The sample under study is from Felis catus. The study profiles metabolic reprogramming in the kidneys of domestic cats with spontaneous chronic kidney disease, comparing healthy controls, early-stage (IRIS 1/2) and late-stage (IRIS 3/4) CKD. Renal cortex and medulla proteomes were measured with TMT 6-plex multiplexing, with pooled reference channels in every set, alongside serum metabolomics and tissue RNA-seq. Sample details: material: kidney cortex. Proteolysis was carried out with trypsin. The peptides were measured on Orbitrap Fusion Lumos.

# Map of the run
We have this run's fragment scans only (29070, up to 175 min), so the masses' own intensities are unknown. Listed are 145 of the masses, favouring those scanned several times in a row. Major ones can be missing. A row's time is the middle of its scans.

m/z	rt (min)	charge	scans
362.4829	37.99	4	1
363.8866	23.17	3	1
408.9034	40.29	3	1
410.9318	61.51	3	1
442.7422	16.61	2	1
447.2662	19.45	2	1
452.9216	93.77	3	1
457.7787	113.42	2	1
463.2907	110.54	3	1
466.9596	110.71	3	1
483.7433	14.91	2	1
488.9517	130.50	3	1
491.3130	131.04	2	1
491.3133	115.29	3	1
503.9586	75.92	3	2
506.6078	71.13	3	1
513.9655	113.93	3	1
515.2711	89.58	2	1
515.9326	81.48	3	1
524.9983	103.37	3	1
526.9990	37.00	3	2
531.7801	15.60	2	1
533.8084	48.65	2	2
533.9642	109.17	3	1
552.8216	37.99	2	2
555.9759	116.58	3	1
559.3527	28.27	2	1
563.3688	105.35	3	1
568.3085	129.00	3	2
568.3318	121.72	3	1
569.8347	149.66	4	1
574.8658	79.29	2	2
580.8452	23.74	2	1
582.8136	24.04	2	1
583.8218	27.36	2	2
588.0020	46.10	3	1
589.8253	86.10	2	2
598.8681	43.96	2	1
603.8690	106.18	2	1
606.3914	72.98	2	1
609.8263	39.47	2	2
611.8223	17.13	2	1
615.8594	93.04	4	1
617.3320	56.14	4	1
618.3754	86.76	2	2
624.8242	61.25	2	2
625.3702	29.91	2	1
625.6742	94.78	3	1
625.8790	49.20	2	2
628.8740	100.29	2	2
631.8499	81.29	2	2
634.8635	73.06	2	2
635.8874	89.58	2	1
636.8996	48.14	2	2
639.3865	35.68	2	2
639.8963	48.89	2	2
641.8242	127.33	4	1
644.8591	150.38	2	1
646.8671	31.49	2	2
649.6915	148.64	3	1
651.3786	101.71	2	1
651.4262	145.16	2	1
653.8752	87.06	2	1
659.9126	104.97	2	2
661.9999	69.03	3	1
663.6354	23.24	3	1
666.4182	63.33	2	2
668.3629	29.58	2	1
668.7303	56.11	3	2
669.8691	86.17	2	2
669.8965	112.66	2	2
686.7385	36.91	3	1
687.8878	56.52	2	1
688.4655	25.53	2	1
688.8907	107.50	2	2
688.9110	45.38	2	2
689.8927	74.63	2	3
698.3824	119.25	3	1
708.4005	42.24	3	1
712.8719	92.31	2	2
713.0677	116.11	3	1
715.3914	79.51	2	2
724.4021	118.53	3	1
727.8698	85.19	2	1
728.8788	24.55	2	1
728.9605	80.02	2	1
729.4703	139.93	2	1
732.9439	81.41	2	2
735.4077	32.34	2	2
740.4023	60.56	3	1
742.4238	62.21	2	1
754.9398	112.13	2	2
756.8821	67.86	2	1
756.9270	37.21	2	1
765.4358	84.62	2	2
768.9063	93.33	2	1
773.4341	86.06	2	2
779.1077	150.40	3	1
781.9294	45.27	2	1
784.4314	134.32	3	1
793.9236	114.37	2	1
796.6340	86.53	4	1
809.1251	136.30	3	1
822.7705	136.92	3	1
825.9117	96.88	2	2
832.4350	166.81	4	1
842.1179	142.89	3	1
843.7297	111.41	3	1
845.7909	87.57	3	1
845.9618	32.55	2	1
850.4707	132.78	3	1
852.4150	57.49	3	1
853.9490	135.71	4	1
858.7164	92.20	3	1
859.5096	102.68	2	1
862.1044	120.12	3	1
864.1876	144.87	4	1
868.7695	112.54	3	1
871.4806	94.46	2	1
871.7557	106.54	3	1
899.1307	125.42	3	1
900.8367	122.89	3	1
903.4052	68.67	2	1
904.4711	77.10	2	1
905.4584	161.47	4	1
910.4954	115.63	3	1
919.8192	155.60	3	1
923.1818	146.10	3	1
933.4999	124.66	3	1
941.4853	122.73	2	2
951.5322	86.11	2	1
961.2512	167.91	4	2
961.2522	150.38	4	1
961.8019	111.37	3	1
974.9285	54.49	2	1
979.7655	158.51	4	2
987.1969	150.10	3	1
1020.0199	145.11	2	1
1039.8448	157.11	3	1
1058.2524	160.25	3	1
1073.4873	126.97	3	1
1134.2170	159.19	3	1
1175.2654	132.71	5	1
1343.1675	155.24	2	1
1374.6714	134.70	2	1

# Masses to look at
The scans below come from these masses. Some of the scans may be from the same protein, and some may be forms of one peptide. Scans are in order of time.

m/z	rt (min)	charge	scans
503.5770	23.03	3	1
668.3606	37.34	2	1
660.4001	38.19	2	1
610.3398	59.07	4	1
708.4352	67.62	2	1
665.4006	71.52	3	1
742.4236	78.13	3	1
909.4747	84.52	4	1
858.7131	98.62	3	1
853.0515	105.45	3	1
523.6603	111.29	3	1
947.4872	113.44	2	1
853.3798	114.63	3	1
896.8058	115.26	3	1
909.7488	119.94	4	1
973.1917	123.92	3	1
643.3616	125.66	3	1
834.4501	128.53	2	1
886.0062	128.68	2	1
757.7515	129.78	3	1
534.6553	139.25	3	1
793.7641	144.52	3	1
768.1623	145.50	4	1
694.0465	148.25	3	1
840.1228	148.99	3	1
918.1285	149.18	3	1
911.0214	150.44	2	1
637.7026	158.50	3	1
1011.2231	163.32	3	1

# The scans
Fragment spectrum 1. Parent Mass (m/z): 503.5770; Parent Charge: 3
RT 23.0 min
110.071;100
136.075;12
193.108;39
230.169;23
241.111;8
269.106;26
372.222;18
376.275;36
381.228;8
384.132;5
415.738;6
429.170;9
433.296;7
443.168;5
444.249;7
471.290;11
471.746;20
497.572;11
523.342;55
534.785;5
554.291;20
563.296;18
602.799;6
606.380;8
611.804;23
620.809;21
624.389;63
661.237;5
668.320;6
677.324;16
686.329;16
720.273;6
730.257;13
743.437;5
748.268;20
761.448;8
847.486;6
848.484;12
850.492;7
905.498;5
Interpreted peaks: -
Leading candidate: unassigned

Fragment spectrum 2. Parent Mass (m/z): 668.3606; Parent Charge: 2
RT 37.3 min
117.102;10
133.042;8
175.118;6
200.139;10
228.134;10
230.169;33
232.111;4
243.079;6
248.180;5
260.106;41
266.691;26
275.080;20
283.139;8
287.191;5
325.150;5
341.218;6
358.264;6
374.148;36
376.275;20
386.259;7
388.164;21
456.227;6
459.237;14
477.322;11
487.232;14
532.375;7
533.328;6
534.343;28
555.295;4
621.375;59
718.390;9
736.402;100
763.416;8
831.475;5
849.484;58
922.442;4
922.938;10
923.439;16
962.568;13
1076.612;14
Interpreted peaks: -
Leading candidate: unknown

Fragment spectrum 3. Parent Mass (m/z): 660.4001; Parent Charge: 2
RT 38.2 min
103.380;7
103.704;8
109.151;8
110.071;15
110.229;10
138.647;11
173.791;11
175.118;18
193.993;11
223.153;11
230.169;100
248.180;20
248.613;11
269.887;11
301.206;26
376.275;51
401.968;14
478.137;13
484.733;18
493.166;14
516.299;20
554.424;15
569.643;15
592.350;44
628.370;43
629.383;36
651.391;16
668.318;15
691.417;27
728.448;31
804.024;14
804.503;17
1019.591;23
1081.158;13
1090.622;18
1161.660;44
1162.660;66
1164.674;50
Interpreted peaks:
ion	m/z
y1	376.275
y3	592.350
y4	691.417
y5	804.503
y7	1019.591
b1	301.206
b3	516.299
b4	629.383
b5	728.448
prec-H2O^2	651.391
tag ion	230.169
Leading candidate: (tmt)-ASQLVSEK(tmt) (prob. 0.98)

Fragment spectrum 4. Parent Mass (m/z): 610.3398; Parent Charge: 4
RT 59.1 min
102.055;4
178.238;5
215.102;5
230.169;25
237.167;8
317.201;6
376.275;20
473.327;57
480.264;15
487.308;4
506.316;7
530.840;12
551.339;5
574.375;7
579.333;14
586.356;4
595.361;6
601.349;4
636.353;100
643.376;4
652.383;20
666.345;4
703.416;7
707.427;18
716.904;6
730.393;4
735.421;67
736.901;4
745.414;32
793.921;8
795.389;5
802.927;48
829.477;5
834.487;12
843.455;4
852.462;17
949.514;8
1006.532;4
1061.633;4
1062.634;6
Interpreted peaks:
ion	m/z
y1	376.275
y2	473.327
y2^2	237.167
y3	574.375
y4	703.416
y5^2	530.840
y6^2	595.361
y7^2	652.383
y8^2	716.904
y9^2	745.414
y10^2	802.927
y11^2	852.462
b1	317.201
b2	480.264
b3	579.333
b4	636.353
b5	735.421
b6	834.487
b7	949.514
b8	1006.532
y6-H2O^2	586.356
y7-H2O^2	643.376
y9-NH3^2	736.901
y10-H2O^2	793.921
y11-H2O^2	843.455
a3	551.339
a5	707.427
int VD	215.102
int EK(tmt)	487.308
int NEK(tmt)	601.349
int ENEK(tmt)	730.393
immonium E	102.055
tag ion	230.169
Leading candidate: (tmt)-SYVGVVDGENEK(tmt)ETPK(tmt) (prob. 0.99)

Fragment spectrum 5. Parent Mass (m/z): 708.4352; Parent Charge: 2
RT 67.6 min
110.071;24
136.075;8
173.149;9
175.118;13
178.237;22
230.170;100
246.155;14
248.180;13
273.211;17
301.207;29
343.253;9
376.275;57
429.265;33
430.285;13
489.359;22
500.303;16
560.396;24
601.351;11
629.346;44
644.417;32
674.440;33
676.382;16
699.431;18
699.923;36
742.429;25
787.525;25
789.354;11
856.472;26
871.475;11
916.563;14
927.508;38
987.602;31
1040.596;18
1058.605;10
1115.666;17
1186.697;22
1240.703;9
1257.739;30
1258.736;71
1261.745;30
Interpreted peaks:
ion	m/z
y1	376.275
y2	489.359
y3	560.396
y4	674.440
y5	787.525
y6	916.563
y7	987.602
y8	1115.666
b1	301.207
b2	429.265
b3	500.303
b4	629.346
b5	742.429
b6	856.472
b7	927.508
b8	1040.596
a1	273.211
a4	601.351
prec-H2O^2	699.431
prec-NH3^2	699.923
tag ion	230.170
Leading candidate: (tmt)-AQAELNALK(tmt) (prob. 0.99)

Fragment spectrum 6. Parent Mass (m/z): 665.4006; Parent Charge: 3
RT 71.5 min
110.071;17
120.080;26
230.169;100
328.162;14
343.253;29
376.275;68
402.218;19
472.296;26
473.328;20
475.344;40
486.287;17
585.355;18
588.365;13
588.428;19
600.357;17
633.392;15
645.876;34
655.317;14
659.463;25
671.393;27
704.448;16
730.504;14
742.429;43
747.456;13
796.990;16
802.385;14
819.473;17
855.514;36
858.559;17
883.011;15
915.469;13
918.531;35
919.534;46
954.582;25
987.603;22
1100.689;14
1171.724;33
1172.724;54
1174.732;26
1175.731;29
Interpreted peaks:
ion	m/z
y1	376.275
y2	475.344
y4	704.448
y5	819.473
y9^2	747.456
y10^2	796.990
b2	402.218
b7^2	588.365
b8^2	645.876
immonium F	120.080
tag ion	230.169
Leading candidate: (tmt)-GDVAFVK(tmt)DQTVK(tmt) (prob. 0.98)
Probable co-eluting peptide: (tmt)-LEQAAIVK(tmt) (2+, m/z 665.43): b2 472.296, y3 588.428, b3 600.357, y4 659.463, b4 671.393, y5 730.504, b5 742.429, b6 855.514, y6 858.559, b7 954.582, y7 987.603

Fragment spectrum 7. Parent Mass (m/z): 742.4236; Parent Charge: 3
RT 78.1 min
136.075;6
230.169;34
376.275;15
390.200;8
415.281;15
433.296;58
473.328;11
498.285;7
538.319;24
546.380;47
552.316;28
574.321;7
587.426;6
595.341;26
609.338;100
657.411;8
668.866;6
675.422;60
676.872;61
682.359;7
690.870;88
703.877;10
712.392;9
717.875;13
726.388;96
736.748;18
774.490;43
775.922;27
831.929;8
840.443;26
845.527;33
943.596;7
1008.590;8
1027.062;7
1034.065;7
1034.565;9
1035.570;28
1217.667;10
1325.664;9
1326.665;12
Interpreted peaks:
ion	m/z
y1	376.275
y2	433.296
y3	546.380
y4	675.422
y5	774.490
y6	845.527
y7	1008.590
b1	587.426
b3^2	415.281
b4	943.596
b5^2	552.316
b6	1217.667
b6^2	609.338
b7^2	690.870
b8^2	726.388
b9^2	775.922
b10^2	840.443
y4-H2O	657.411
b7-NH3^2	682.359
b8-NH3^2	717.875
b10-NH3^2	831.929
prec-NH3^3	736.748
immonium Y	136.075
tag ion	230.169
Leading candidate: (tmt)-K(tmt)LENC(cam)NYAVELGK(tmt) (prob. 0.50); else (tmt)-K(tmt)IENC(cam)NYAVELGK(tmt) (prob. 0.50)
The sequence fits with Ile and with Leu.

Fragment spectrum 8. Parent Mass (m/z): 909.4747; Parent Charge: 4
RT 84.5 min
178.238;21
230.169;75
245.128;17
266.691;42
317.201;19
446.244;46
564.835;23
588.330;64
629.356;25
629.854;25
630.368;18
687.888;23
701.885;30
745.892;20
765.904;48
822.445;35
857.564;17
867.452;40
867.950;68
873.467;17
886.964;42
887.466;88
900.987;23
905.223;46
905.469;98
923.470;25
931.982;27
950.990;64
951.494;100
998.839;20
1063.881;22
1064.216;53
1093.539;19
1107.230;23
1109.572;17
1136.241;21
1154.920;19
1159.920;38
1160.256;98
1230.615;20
Interpreted peaks:
ion	m/z
y2^2	266.691
y9^2	588.330
y14^2	867.452
y25^3	1063.881
b1	317.201
b2	446.244
b6^2	564.835
b7^2	629.356
b10^2	765.904
b11^2	822.445
b12^2	886.964
b13^2	951.494
b18^2	1230.615
int PF	245.128
tag ion	230.169
b7^2 isotope	629.854
y14^2 isotope	867.950
b12^2 isotope	887.466
y25^3 isotope	1064.216
Leading candidate: (tmt)-SEPVK(tmt)EEGSELEQ(deam)PFAQDTSSVGPDRK(tmt) (prob. 0.30); else (tmt)-SEPVK(tmt)EEGSELEQPFAQ(deam)DTSSVGPDRK(tmt) (prob. 0.30); else (tmt)-SEPVK(tmt)EEGSELEQPFAQDTSSVGPDRK(tmt) selected as M+1 (prob. 0.25)

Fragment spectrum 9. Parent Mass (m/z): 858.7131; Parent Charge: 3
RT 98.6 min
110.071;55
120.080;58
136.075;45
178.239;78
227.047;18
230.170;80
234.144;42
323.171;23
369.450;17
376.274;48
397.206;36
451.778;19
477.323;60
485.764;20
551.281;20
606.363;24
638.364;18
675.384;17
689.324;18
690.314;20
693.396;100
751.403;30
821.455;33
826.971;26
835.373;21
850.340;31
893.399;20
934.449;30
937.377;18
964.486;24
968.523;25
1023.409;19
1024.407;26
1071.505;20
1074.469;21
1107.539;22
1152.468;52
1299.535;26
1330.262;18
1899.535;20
Interpreted peaks:
ion	m/z
y1	376.274
y2	477.323
y3	606.363
y4	693.396
y5	821.455
y6	968.523
b4	690.314
b5	850.340
b6	937.377
b7	1024.407
b8	1152.468
b9	1299.535
y4-H2O	675.384
immonium F	120.080
tag ion	230.170
Leading candidate: (tmt)-TEN(deam)DC(cam)SSQFC(cam)M(ox)FQSETK(tmt) (prob. 0.95)

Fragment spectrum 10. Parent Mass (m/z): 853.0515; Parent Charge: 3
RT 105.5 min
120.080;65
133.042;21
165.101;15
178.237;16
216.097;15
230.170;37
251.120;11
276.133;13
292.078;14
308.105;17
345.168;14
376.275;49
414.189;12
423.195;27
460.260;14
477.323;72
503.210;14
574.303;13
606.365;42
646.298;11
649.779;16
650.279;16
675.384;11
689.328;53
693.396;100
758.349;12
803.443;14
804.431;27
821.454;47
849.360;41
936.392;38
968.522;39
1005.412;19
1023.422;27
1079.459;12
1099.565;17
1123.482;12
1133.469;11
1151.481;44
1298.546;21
Compared with scan 9, the neutral mass is about 16.98 Da lighter. The peaks in common include that scan's y1, y2, y3, y4, y5 and y6.
Interpreted peaks:
ion	m/z
y1	376.275
y2	477.323
y3	606.365
y4	693.396
y5	821.454
y6	968.522
y7	1099.565
b2	460.260
b3	574.303
b4	689.328
b5	849.360
b6	936.392
b7	1023.422
b8	1151.481
b9	1298.546
y4-H2O	675.384
y5-H2O	803.443
y5-NH3	804.431
b7-H2O	1005.412
b8-H2O	1133.469
a8	1123.482
int SQ	216.097
int QF	276.133
int C(cam)M	292.078
int FC(cam)	308.105
immonium F	120.080
immonium C(cam)	133.042
tag ion	230.170
Leading candidate: (tmt)-TENDC(cam)SSQFC(cam)MFQSETK(tmt) (prob. 0.99)

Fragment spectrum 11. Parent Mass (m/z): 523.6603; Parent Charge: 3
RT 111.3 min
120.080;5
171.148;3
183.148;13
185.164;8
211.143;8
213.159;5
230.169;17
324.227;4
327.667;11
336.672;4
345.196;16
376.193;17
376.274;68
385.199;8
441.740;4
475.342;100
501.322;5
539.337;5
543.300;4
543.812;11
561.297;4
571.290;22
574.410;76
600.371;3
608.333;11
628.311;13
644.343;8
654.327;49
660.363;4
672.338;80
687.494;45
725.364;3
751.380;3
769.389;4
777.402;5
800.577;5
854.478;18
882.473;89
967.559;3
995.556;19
Interpreted peaks:
ion	m/z
y1	376.274
y2	475.342
y3	574.410
y4	687.494
y5	800.577
b1	345.196
b3	571.290
b4	672.338
b5	769.389
b6	882.473
b7	995.556
b4-H2O	654.327
b5-H2O	751.380
a3	543.300
a4	644.343
a6	854.478
a7	967.559
int PI-CO	183.148
int IV-CO	185.164
int PI	211.143
int IV	213.159
int PII	324.227
tag ion	230.169
Leading candidate: (tmt)-DPETPIIVVK(tmt) (prob. 0.99)

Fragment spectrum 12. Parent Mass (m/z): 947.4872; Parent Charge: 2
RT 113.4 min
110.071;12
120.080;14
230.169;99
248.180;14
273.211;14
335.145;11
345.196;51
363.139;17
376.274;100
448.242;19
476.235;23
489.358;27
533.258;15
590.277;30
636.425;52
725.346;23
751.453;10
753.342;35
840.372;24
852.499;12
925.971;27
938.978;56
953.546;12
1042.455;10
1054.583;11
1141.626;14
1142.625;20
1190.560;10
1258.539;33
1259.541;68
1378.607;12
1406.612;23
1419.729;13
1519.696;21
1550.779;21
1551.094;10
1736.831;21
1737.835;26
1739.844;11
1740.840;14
Interpreted peaks:
ion	m/z
y1	376.274
y2	489.358
y3	636.425
y4	751.453
y5	852.499
y6	953.546
y7	1054.583
y8	1141.626
b1	345.196
b2	476.235
b3	533.258
b4	590.277
b5	753.342
b6	840.372
b10	1258.539
a2	448.242
a5	725.346
prec-NH3^2	938.978
immonium F	120.080
tag ion	230.169
Leading candidate: (tmt)-DMGGYSTTTDFIK(tmt) (prob. 0.99)

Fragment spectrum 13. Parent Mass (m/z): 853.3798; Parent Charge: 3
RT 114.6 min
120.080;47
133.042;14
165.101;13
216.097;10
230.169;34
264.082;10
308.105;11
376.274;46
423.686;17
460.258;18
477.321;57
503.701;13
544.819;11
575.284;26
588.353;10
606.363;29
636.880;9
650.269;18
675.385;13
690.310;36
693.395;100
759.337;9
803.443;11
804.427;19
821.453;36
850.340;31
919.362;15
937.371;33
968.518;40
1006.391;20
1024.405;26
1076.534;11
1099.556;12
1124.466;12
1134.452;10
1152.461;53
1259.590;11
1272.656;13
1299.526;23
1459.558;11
Compared with scan 10, this peptide measures about 0.98 Da heavier. Shared peaks include scan 10's b2, y1, y2, y3, y4, y5, y6 and y7. Moved by the same mass: that scan's b3 to 575.284, b4 to 690.310, b5 to 850.340, b6 to 937.371, b7 to 1024.405.
Interpreted peaks:
ion	m/z
y1	376.274
y2	477.321
y3	606.363
y4	693.395
y5	821.453
y6	968.518
y7	1099.556
y8	1259.590
b2	460.258
b3	575.284
b4	690.310
b5	850.340
b6	937.371
b7	1024.405
b8	1152.461
b9	1299.526
b10	1459.558
y3-H2O	588.353
y4-H2O	675.385
y5-H2O	803.443
y5-NH3	804.427
b6-H2O	919.362
b7-H2O	1006.391
b8-H2O	1134.452
a8	1124.466
int SQ	216.097
int FC(cam)	308.105
immonium F	120.080
immonium C(cam)	133.042
tag ion	230.169
Leading candidate: (tmt)-TEN(deam)DC(cam)SSQFC(cam)MFQSETK(tmt) (prob. 0.99)

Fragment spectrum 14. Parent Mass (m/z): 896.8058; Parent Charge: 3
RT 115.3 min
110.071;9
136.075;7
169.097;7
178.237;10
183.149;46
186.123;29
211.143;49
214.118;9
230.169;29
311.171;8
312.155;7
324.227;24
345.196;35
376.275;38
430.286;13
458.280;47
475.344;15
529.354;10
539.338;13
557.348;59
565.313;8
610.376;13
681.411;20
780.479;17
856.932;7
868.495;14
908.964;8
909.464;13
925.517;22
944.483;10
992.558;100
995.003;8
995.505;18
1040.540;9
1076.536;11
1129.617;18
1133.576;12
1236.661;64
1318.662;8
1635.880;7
Interpreted peaks:
ion	m/z
y1	376.275
y2	539.338
y3	610.376
y4	681.411
y5	780.479
y7	992.558
y8	1129.617
y8^2	565.313
y14^2	908.964
y15^2	944.483
y16^2	995.003
y17^2	1076.536
b2	214.118
b3	311.171
y13-NH3^2	856.932
a2	186.123
int PI-CO	183.149
int PI	211.143
int PDV	312.155
int PIL	324.227
immonium H	110.071
immonium Y	136.075
tag ion	230.169
y14^2 isotope	909.464
y16^2 isotope	995.505
Leading candidate: NVPILYTASQAC(cam)LQHPDVAAYK(tmt) (prob. 0.99)

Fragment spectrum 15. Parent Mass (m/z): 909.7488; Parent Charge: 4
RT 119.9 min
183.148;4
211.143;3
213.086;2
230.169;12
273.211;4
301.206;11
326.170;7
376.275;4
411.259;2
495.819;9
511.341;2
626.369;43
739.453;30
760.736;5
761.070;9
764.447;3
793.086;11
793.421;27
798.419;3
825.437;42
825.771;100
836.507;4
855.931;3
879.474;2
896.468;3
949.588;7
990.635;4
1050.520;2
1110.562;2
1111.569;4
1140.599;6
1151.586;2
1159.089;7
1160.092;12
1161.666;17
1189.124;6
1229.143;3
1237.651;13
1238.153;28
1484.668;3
Interpreted peaks: -
Leading candidate: unknown
Seems to contain ions of: (tmt)-APLDIPIPDPPPK(tmt)DDEMETDK(tmt)QEK(tmt) (4+, m/z 909.50): y1 376.275, b3 511.341, b4 626.369, b5 739.453, b6 836.507, b7 949.588, y4 990.635, b9 1161.666

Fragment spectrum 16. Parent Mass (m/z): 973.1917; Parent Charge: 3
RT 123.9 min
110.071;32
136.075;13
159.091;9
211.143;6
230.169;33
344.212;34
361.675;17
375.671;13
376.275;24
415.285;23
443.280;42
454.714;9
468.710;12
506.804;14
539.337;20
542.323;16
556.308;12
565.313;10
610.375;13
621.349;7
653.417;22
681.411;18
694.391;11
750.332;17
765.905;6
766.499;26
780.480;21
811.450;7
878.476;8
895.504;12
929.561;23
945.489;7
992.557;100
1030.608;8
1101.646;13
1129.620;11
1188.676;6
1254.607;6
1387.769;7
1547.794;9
Against scan 14, the neutral mass is about 229.16 Da heavier. The peaks in common include that scan's y1, y2, y3, y4, y5, y7, y8 and y8^2. Shifted by that mass: that scan's b2 to 443.280.
Interpreted peaks:
ion	m/z
y1	376.275
y2	539.337
y3	610.375
y4	681.411
y5	780.480
y6	895.504
y7	992.557
y8	1129.620
y8^2	565.313
y11^2	765.905
b1	344.212
b2	443.280
b4	653.417
b5	766.499
b6	929.561
b7	1030.608
b8	1101.646
b9	1188.676
b11	1387.769
b12	1547.794
y6-NH3	878.476
y8-H2O^2	556.308
a2	415.285
int PI	211.143
immonium H	110.071
immonium Y	136.075
tag ion	230.169
Leading candidate: (tmt)-NVPILYTASQAC(cam)LQHPDVAAYK(tmt) (prob. 0.99)

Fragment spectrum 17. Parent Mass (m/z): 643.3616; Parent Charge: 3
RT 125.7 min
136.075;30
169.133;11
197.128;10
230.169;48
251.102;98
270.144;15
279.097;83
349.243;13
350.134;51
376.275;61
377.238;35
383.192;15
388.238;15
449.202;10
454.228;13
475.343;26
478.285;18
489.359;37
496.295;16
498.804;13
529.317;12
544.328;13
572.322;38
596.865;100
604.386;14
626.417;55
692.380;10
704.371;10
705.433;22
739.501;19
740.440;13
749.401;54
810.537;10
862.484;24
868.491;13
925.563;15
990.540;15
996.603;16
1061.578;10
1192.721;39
Interpreted peaks:
ion	m/z
y1	376.275
y2	489.359
y3	626.417
y4	739.501
y5	810.537
y6	925.563
y7	996.603
y7^2	498.804
y9	1192.721
y9^2	596.865
y12^2	740.440
b2	279.097
b3	350.134
b4	449.202
a2	251.102
int VP-CO	169.133
int VP	197.128
int PVAD	383.192
int PVADA	454.228
immonium Y	136.075
tag ion	230.169
Leading candidate: DYAVSTVPVADALHLK(tmt) (prob. 0.99)

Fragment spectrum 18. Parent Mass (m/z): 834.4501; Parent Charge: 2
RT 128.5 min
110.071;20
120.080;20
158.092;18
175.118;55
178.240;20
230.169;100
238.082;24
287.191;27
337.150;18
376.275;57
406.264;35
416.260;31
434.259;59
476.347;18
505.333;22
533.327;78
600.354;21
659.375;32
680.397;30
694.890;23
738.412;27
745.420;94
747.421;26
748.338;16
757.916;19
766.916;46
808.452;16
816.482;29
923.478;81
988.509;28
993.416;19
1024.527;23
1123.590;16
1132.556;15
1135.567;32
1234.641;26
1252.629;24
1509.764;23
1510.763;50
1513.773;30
Interpreted peaks:
ion	m/z
y1	175.118
y3	416.260
y6	745.420
y8	988.509
y9	1135.567
y10	1234.641
b1	287.191
b2	434.259
b3	533.327
b4	680.397
b5	808.452
b6	923.478
b7	1024.527
b8	1123.590
b9	1252.629
y1-NH3	158.092
a2	406.264
a3	505.333
immonium F	120.080
tag ion	230.169
Leading candidate: (tmt)-GFVFQDTVEQLR (prob. 0.99)

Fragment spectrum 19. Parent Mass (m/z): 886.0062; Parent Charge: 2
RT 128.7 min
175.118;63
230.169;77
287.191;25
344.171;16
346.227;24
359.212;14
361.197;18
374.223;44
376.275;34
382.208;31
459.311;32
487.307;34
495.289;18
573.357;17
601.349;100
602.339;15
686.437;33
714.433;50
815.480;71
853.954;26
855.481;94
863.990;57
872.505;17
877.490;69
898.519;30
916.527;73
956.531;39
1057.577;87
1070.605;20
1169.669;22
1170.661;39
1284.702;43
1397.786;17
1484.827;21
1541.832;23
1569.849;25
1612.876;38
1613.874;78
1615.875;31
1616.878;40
Interpreted peaks:
ion	m/z
y1	175.118
y2	361.197
y4	602.339
y7	855.481
y8	956.531
y9	1057.577
y10	1170.661
y11	1284.702
y12	1397.786
y13	1484.827
b1	287.191
b2	374.223
b3	487.307
b4	601.349
b5	714.433
b6	815.480
b7	916.527
b9	1070.605
b10	1169.669
y2-NH3	344.171
b7-H2O	898.519
a2	346.227
a3	459.311
a4	573.357
a5	686.437
prec-NH3^2	877.490
int PGVQ	382.208
int PGVQI	495.289
tag ion	230.169
Leading candidate: (tmt)-GSLNITTPGVQIWR (prob. 0.99)

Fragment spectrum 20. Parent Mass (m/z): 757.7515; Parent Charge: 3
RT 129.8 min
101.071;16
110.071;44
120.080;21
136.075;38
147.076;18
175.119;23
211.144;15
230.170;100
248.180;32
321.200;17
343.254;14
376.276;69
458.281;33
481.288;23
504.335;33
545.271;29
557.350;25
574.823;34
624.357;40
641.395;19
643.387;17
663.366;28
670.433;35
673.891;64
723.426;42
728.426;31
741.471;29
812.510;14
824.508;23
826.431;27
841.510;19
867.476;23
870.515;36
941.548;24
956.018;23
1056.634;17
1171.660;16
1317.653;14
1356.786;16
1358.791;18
Interpreted peaks:
ion	m/z
y1	376.276
y2	504.335
y3	641.395
y3^2	321.200
y4	728.426
y5	841.510
b2	458.281
b3	557.350
b4	670.433
b5	741.471
b6	870.515
b7	941.548
b10	1317.653
immonium Q	101.071
immonium H	110.071
tag ion	230.170
Leading candidate: (tmt)-VEVLAEAC(cam)TDLLSHQK(tmt) (prob. 0.99)

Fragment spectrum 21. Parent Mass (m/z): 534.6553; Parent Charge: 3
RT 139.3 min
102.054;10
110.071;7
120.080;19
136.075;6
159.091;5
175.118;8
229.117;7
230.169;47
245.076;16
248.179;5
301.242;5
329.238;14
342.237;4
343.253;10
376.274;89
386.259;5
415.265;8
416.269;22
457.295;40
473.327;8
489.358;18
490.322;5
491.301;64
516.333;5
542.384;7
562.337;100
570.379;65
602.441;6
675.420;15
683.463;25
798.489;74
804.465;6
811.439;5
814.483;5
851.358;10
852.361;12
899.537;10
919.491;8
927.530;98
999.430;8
Interpreted peaks:
ion	m/z
y1	376.274
y2	491.301
y3	562.337
y4	675.420
y5	804.465
y6	919.491
b1	329.238
b2	457.295
b3	570.379
b4	683.463
b5	798.489
b6	927.530
a1	301.242
a3	542.384
a6	899.537
int LD	229.117
int DE	245.076
immonium E	102.054
tag ion	230.169
Leading candidate: (tmt)-VQILDELADK(tmt) (prob. 0.99)

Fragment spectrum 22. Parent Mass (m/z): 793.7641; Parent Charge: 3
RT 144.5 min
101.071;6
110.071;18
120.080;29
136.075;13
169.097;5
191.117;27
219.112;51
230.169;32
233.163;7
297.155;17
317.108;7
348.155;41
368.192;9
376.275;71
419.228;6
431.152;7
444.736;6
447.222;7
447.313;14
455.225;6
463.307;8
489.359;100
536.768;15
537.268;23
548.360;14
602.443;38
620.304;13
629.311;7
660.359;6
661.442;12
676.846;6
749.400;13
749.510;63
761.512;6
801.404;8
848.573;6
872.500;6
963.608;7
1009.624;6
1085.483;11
Interpreted peaks:
ion	m/z
y1	376.275
y2	489.359
y3	602.443
y4	749.510
y5	848.573
y6	963.608
b2	219.112
b3	348.155
b4	447.222
a2	191.117
a4	419.228
int PA	169.097
int PAQ	297.155
int SND	317.108
int PAQA	368.192
int NSND	431.152
int PAQAS	455.225
immonium Q	101.071
immonium F	120.080
tag ion	230.169
Leading candidate: AFEVPAQASSLNSNDVFILK(tmt) (prob. 0.90)

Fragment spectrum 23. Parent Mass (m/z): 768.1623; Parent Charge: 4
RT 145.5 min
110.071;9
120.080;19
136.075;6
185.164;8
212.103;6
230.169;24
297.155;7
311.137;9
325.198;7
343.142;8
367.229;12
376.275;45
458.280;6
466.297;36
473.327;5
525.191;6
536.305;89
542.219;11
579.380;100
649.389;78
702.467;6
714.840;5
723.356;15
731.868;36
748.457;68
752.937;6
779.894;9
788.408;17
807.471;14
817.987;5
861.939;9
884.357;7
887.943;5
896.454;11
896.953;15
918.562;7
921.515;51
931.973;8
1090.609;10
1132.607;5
Interpreted peaks:
ion	m/z
y1	376.275
y2	536.305
y3	649.389
y3^2	325.198
y4	748.457
y6	918.562
y8	1090.609
b1	367.229
b2	466.297
b3	579.380
b5	807.471
b6	921.515
b8	1132.607
b11^2	731.868
b12^2	788.408
b13^2	861.939
b11-NH3^2	723.356
b12-NH3^2	779.894
b14-H2O^2	896.454
b14-NH3^2	896.953
b15-H2O^2	931.973
int NP	212.103
int PMN	343.142
int PNTND	542.219
immonium H	110.071
immonium F	120.080
tag ion	230.169
Leading candidate: (tmt)-HVIPMNPNTNDLFSAVGDGIVLC(cam)K(tmt) (prob. 0.99)

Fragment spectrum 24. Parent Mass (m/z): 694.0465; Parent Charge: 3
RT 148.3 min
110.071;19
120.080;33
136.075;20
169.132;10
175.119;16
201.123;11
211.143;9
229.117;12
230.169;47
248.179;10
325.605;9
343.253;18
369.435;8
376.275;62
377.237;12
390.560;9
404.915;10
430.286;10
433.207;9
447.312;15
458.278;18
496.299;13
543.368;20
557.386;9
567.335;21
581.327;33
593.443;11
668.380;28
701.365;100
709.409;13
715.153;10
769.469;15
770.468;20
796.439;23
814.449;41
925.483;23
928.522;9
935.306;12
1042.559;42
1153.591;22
Interpreted peaks:
ion	m/z
y1	175.119
y4	496.299
y5	567.335
y6	668.380
y7	796.439
y8	925.483
y10	1153.591
b1	343.253
b2	458.278
b4	701.365
b5	814.449
b7	1042.559
a2	430.286
int DI-CO	201.123
int DI	229.117
immonium H	110.071
tag ion	230.169
Leading candidate: (tmt)-LDQDIIDLEQTAAHLR (prob. 0.99)

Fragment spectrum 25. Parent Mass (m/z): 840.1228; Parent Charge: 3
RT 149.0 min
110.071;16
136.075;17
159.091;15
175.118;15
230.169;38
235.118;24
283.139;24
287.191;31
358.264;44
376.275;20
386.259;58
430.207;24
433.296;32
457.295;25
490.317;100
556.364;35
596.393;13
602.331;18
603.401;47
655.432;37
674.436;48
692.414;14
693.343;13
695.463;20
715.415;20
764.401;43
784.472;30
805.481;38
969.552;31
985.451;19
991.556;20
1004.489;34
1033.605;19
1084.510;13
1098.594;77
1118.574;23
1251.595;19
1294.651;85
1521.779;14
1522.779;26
Interpreted peaks:
ion	m/z
y1	376.275
y2	433.296
y3	490.317
y4	603.401
y5	674.436
y6	805.481
y7	991.556
b2	457.295
b3	556.364
b4	655.432
b5	784.472
b7	969.552
b8	1098.594
y1-H2O	358.264
int PAN	283.139
int PANF	430.207
immonium W	159.091
tag ion	230.169
Leading candidate: (tmt)-QVVVEGQEPANFWMALGGK(tmt) (prob. 0.99)

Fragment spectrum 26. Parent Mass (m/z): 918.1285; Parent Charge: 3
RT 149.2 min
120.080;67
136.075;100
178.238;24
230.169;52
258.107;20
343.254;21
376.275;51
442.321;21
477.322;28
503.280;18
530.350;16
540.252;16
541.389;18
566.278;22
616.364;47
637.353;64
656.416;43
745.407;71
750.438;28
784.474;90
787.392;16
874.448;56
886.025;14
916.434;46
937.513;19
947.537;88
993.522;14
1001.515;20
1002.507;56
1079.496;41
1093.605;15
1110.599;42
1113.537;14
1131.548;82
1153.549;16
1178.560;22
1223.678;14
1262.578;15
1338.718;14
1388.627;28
Interpreted peaks:
ion	m/z
y1	376.275
y2	477.322
y3	637.353
y4	750.438
y6	993.522
y7	1153.549
b1	343.254
b2	442.321
b3	541.389
b4	656.416
b5	784.474
b6	947.537
b7	1110.599
b8	1223.678
b9	1338.718
immonium F	120.080
immonium Y	136.075
tag ion	230.169
Leading candidate: (tmt)-IVVDQYYLDNFC(cam)DQLC(cam)TK(tmt) (prob. 0.99)

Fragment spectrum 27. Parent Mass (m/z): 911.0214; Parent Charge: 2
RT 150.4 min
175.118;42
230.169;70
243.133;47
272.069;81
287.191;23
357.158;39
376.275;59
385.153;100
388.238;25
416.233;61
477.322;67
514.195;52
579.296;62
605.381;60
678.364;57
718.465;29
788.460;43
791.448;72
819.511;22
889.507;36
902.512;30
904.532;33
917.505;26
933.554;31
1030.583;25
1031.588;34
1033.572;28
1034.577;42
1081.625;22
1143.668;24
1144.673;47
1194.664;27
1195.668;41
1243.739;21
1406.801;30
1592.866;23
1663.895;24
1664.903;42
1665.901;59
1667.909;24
Interpreted peaks:
ion	m/z
y1	175.118
y7	788.460
y8	917.505
y9	1030.583
y10	1143.668
b1	287.191
b2	416.233
b3	579.296
b4	678.364
b5	791.448
b6	904.532
b7	1033.572
a2	388.238
prec-NH3^2	902.512
tag ion	230.169
Leading candidate: (tmt)-GEYVLLEATLTNLR (prob. 0.99)

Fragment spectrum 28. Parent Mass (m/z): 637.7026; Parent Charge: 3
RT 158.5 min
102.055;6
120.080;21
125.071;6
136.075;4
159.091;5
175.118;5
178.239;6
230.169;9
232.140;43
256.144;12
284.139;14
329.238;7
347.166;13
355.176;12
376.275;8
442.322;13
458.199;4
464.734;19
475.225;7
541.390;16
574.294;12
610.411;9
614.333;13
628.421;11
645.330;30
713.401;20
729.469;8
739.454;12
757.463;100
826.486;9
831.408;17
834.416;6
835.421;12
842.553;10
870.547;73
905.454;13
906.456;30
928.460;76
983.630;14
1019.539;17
Interpreted peaks:
ion	m/z
y1	175.118
y2	232.140
y3	347.166
y4	475.225
y5	574.294
y6	645.330
y7	831.408
y8	928.460
y8^2	464.734
b1	329.238
b2	442.322
b3	541.390
b4	628.421
b5	757.463
b6	870.547
b7	983.630
y4-NH3	458.199
b4-H2O	610.411
b5-H2O	739.454
a5	729.469
a6	842.553
int PW-CO	256.144
int PW	284.139
int PWA	355.176
immonium E	102.055
immonium W	159.091
tag ion	230.169
Leading candidate: (tmt)-VLVSELIPWAVQN(deam)GR (prob. 0.99)

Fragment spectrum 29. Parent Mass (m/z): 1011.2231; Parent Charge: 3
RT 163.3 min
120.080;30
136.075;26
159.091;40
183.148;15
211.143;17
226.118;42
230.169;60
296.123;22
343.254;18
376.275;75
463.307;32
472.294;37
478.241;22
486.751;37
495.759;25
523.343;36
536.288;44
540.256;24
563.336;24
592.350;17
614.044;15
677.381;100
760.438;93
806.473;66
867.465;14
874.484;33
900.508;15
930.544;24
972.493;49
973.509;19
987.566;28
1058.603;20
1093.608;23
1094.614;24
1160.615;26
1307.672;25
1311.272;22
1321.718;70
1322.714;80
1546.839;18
Interpreted peaks:
ion	m/z
y1	376.275
y2	463.307
y3	592.350
y5	760.438
y6	874.484
y7	987.566
y8	1058.603
b1	343.254
b2	472.294
b6	930.544
b7	1093.608
b9	1321.718
b11	1546.839
int PL-CO	183.148
int PL	211.143
int PQ	226.118
int PQWQ	540.256
immonium F	120.080
immonium Y	136.075
immonium W	159.091
tag ion	230.169
b7 isotope	1094.614
b9 isotope	1322.714
Leading candidate: (tmt)-IEPLTFYLDPQWQLALNPAESK(tmt) (prob. 0.99)

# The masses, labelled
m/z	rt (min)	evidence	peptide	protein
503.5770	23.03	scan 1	unassigned	-
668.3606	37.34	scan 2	unassigned	-
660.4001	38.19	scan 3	(tmt)-ASQLVSEK(tmt)	SH3GL1
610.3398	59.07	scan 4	(tmt)-SYVGVVDGENEK(tmt)ETPK(tmt)	VIL1
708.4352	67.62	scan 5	(tmt)-AQAELNALK(tmt)	TSG101
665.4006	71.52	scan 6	(tmt)-GDVAFVK(tmt)DQTVK(tmt)	Serotransferrin (A0ABI7XZV6)
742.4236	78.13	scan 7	(tmt)-K(tmt)LENC(cam)NYAVELGK(tmt) (I or L uncertain)	LCP1
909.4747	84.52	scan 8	(tmt)-SEPVK(tmt)EEGSELEQ(deam)PFAQDTSSVGPDRK(tmt) (modification uncertain)	SAFB
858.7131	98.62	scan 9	(tmt)-TEN(deam)DC(cam)SSQFC(cam)M(ox)FQSETK(tmt)	Serotransferrin (A0ABI7XZV6)
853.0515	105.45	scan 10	(tmt)-TENDC(cam)SSQFC(cam)MFQSETK(tmt)	Serotransferrin (A0ABI7XZV6)
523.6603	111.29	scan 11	(tmt)-DPETPIIVVK(tmt)	VIL1
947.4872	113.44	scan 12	(tmt)-DMGGYSTTTDFIK(tmt)	IDH3B
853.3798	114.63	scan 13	(tmt)-TEN(deam)DC(cam)SSQFC(cam)MFQSETK(tmt)	Serotransferrin (A0ABI7XZV6)
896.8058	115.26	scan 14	NVPILYTASQAC(cam)LQHPDVAAYK(tmt)	CTNNA1
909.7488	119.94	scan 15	unassigned	-
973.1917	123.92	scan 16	(tmt)-NVPILYTASQAC(cam)LQHPDVAAYK(tmt)	CTNNA1
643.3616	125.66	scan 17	DYAVSTVPVADALHLK(tmt)	DDAH1
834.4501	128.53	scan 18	(tmt)-GFVFQDTVEQLR	MARS1
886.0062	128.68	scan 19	(tmt)-GSLNITTPGVQIWR	VIL1
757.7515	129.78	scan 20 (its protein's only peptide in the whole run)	(tmt)-VEVLAEAC(cam)TDLLSHQK(tmt)	PHKA2 (rests on one peptide)
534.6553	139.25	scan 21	(tmt)-VQILDELADK(tmt)	SH3GL1
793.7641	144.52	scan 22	AFEVPAQASSLNSNDVFILK(tmt)	VIL1
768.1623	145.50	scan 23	(tmt)-HVIPMNPNTNDLFSAVGDGIVLC(cam)K(tmt)	LCP1
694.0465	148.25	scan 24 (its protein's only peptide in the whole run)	(tmt)-LDQDIIDLEQTAAHLR	Mitochondrial ribosomal protein S2 (A0ABI7VU65) (rests on one peptide)
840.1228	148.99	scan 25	(tmt)-QVVVEGQEPANFWMALGGK(tmt)	VIL1
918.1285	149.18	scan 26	(tmt)-IVVDQYYLDNFC(cam)DQLC(cam)TK(tmt)	Complement component C6 (A0ABI7YTL9)
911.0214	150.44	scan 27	(tmt)-GEYVLLEATLTNLR	SUSD2
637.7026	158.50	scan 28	(tmt)-VLVSELIPWAVQN(deam)GR	COQ4
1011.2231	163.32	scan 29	(tmt)-IEPLTFYLDPQWQLALNPAESK(tmt)	ENPP1

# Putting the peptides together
- Scans 3 and 21: 2 peptides of Endophilin-A2 (SH3GL1, A0ABI8AR65). These scans cover residues 13-20 and 230-239 of its 372 residues.
- Scans 4, 11, 19, 22 and 25: 5 peptides of Villin-1 (VIL1, A0ABI7YPH3). These scans cover residues 10-23, 206-221, 530-549, 583-601 and 690-699 of its 827 residues.
- Scans 6, 9, 10 and 13: 2 peptides of Serotransferrin (TF, A0ABI7XZV6). These scans cover residues 557-568 and 640-656 of its 708 residues.
- Scans 7 and 23: 2 peptides of Lymphocyte cytosolic protein 1 (LCP1, A0ABI7ZKA3). These scans cover residues 266-289 and 580-592 of its 751 residues.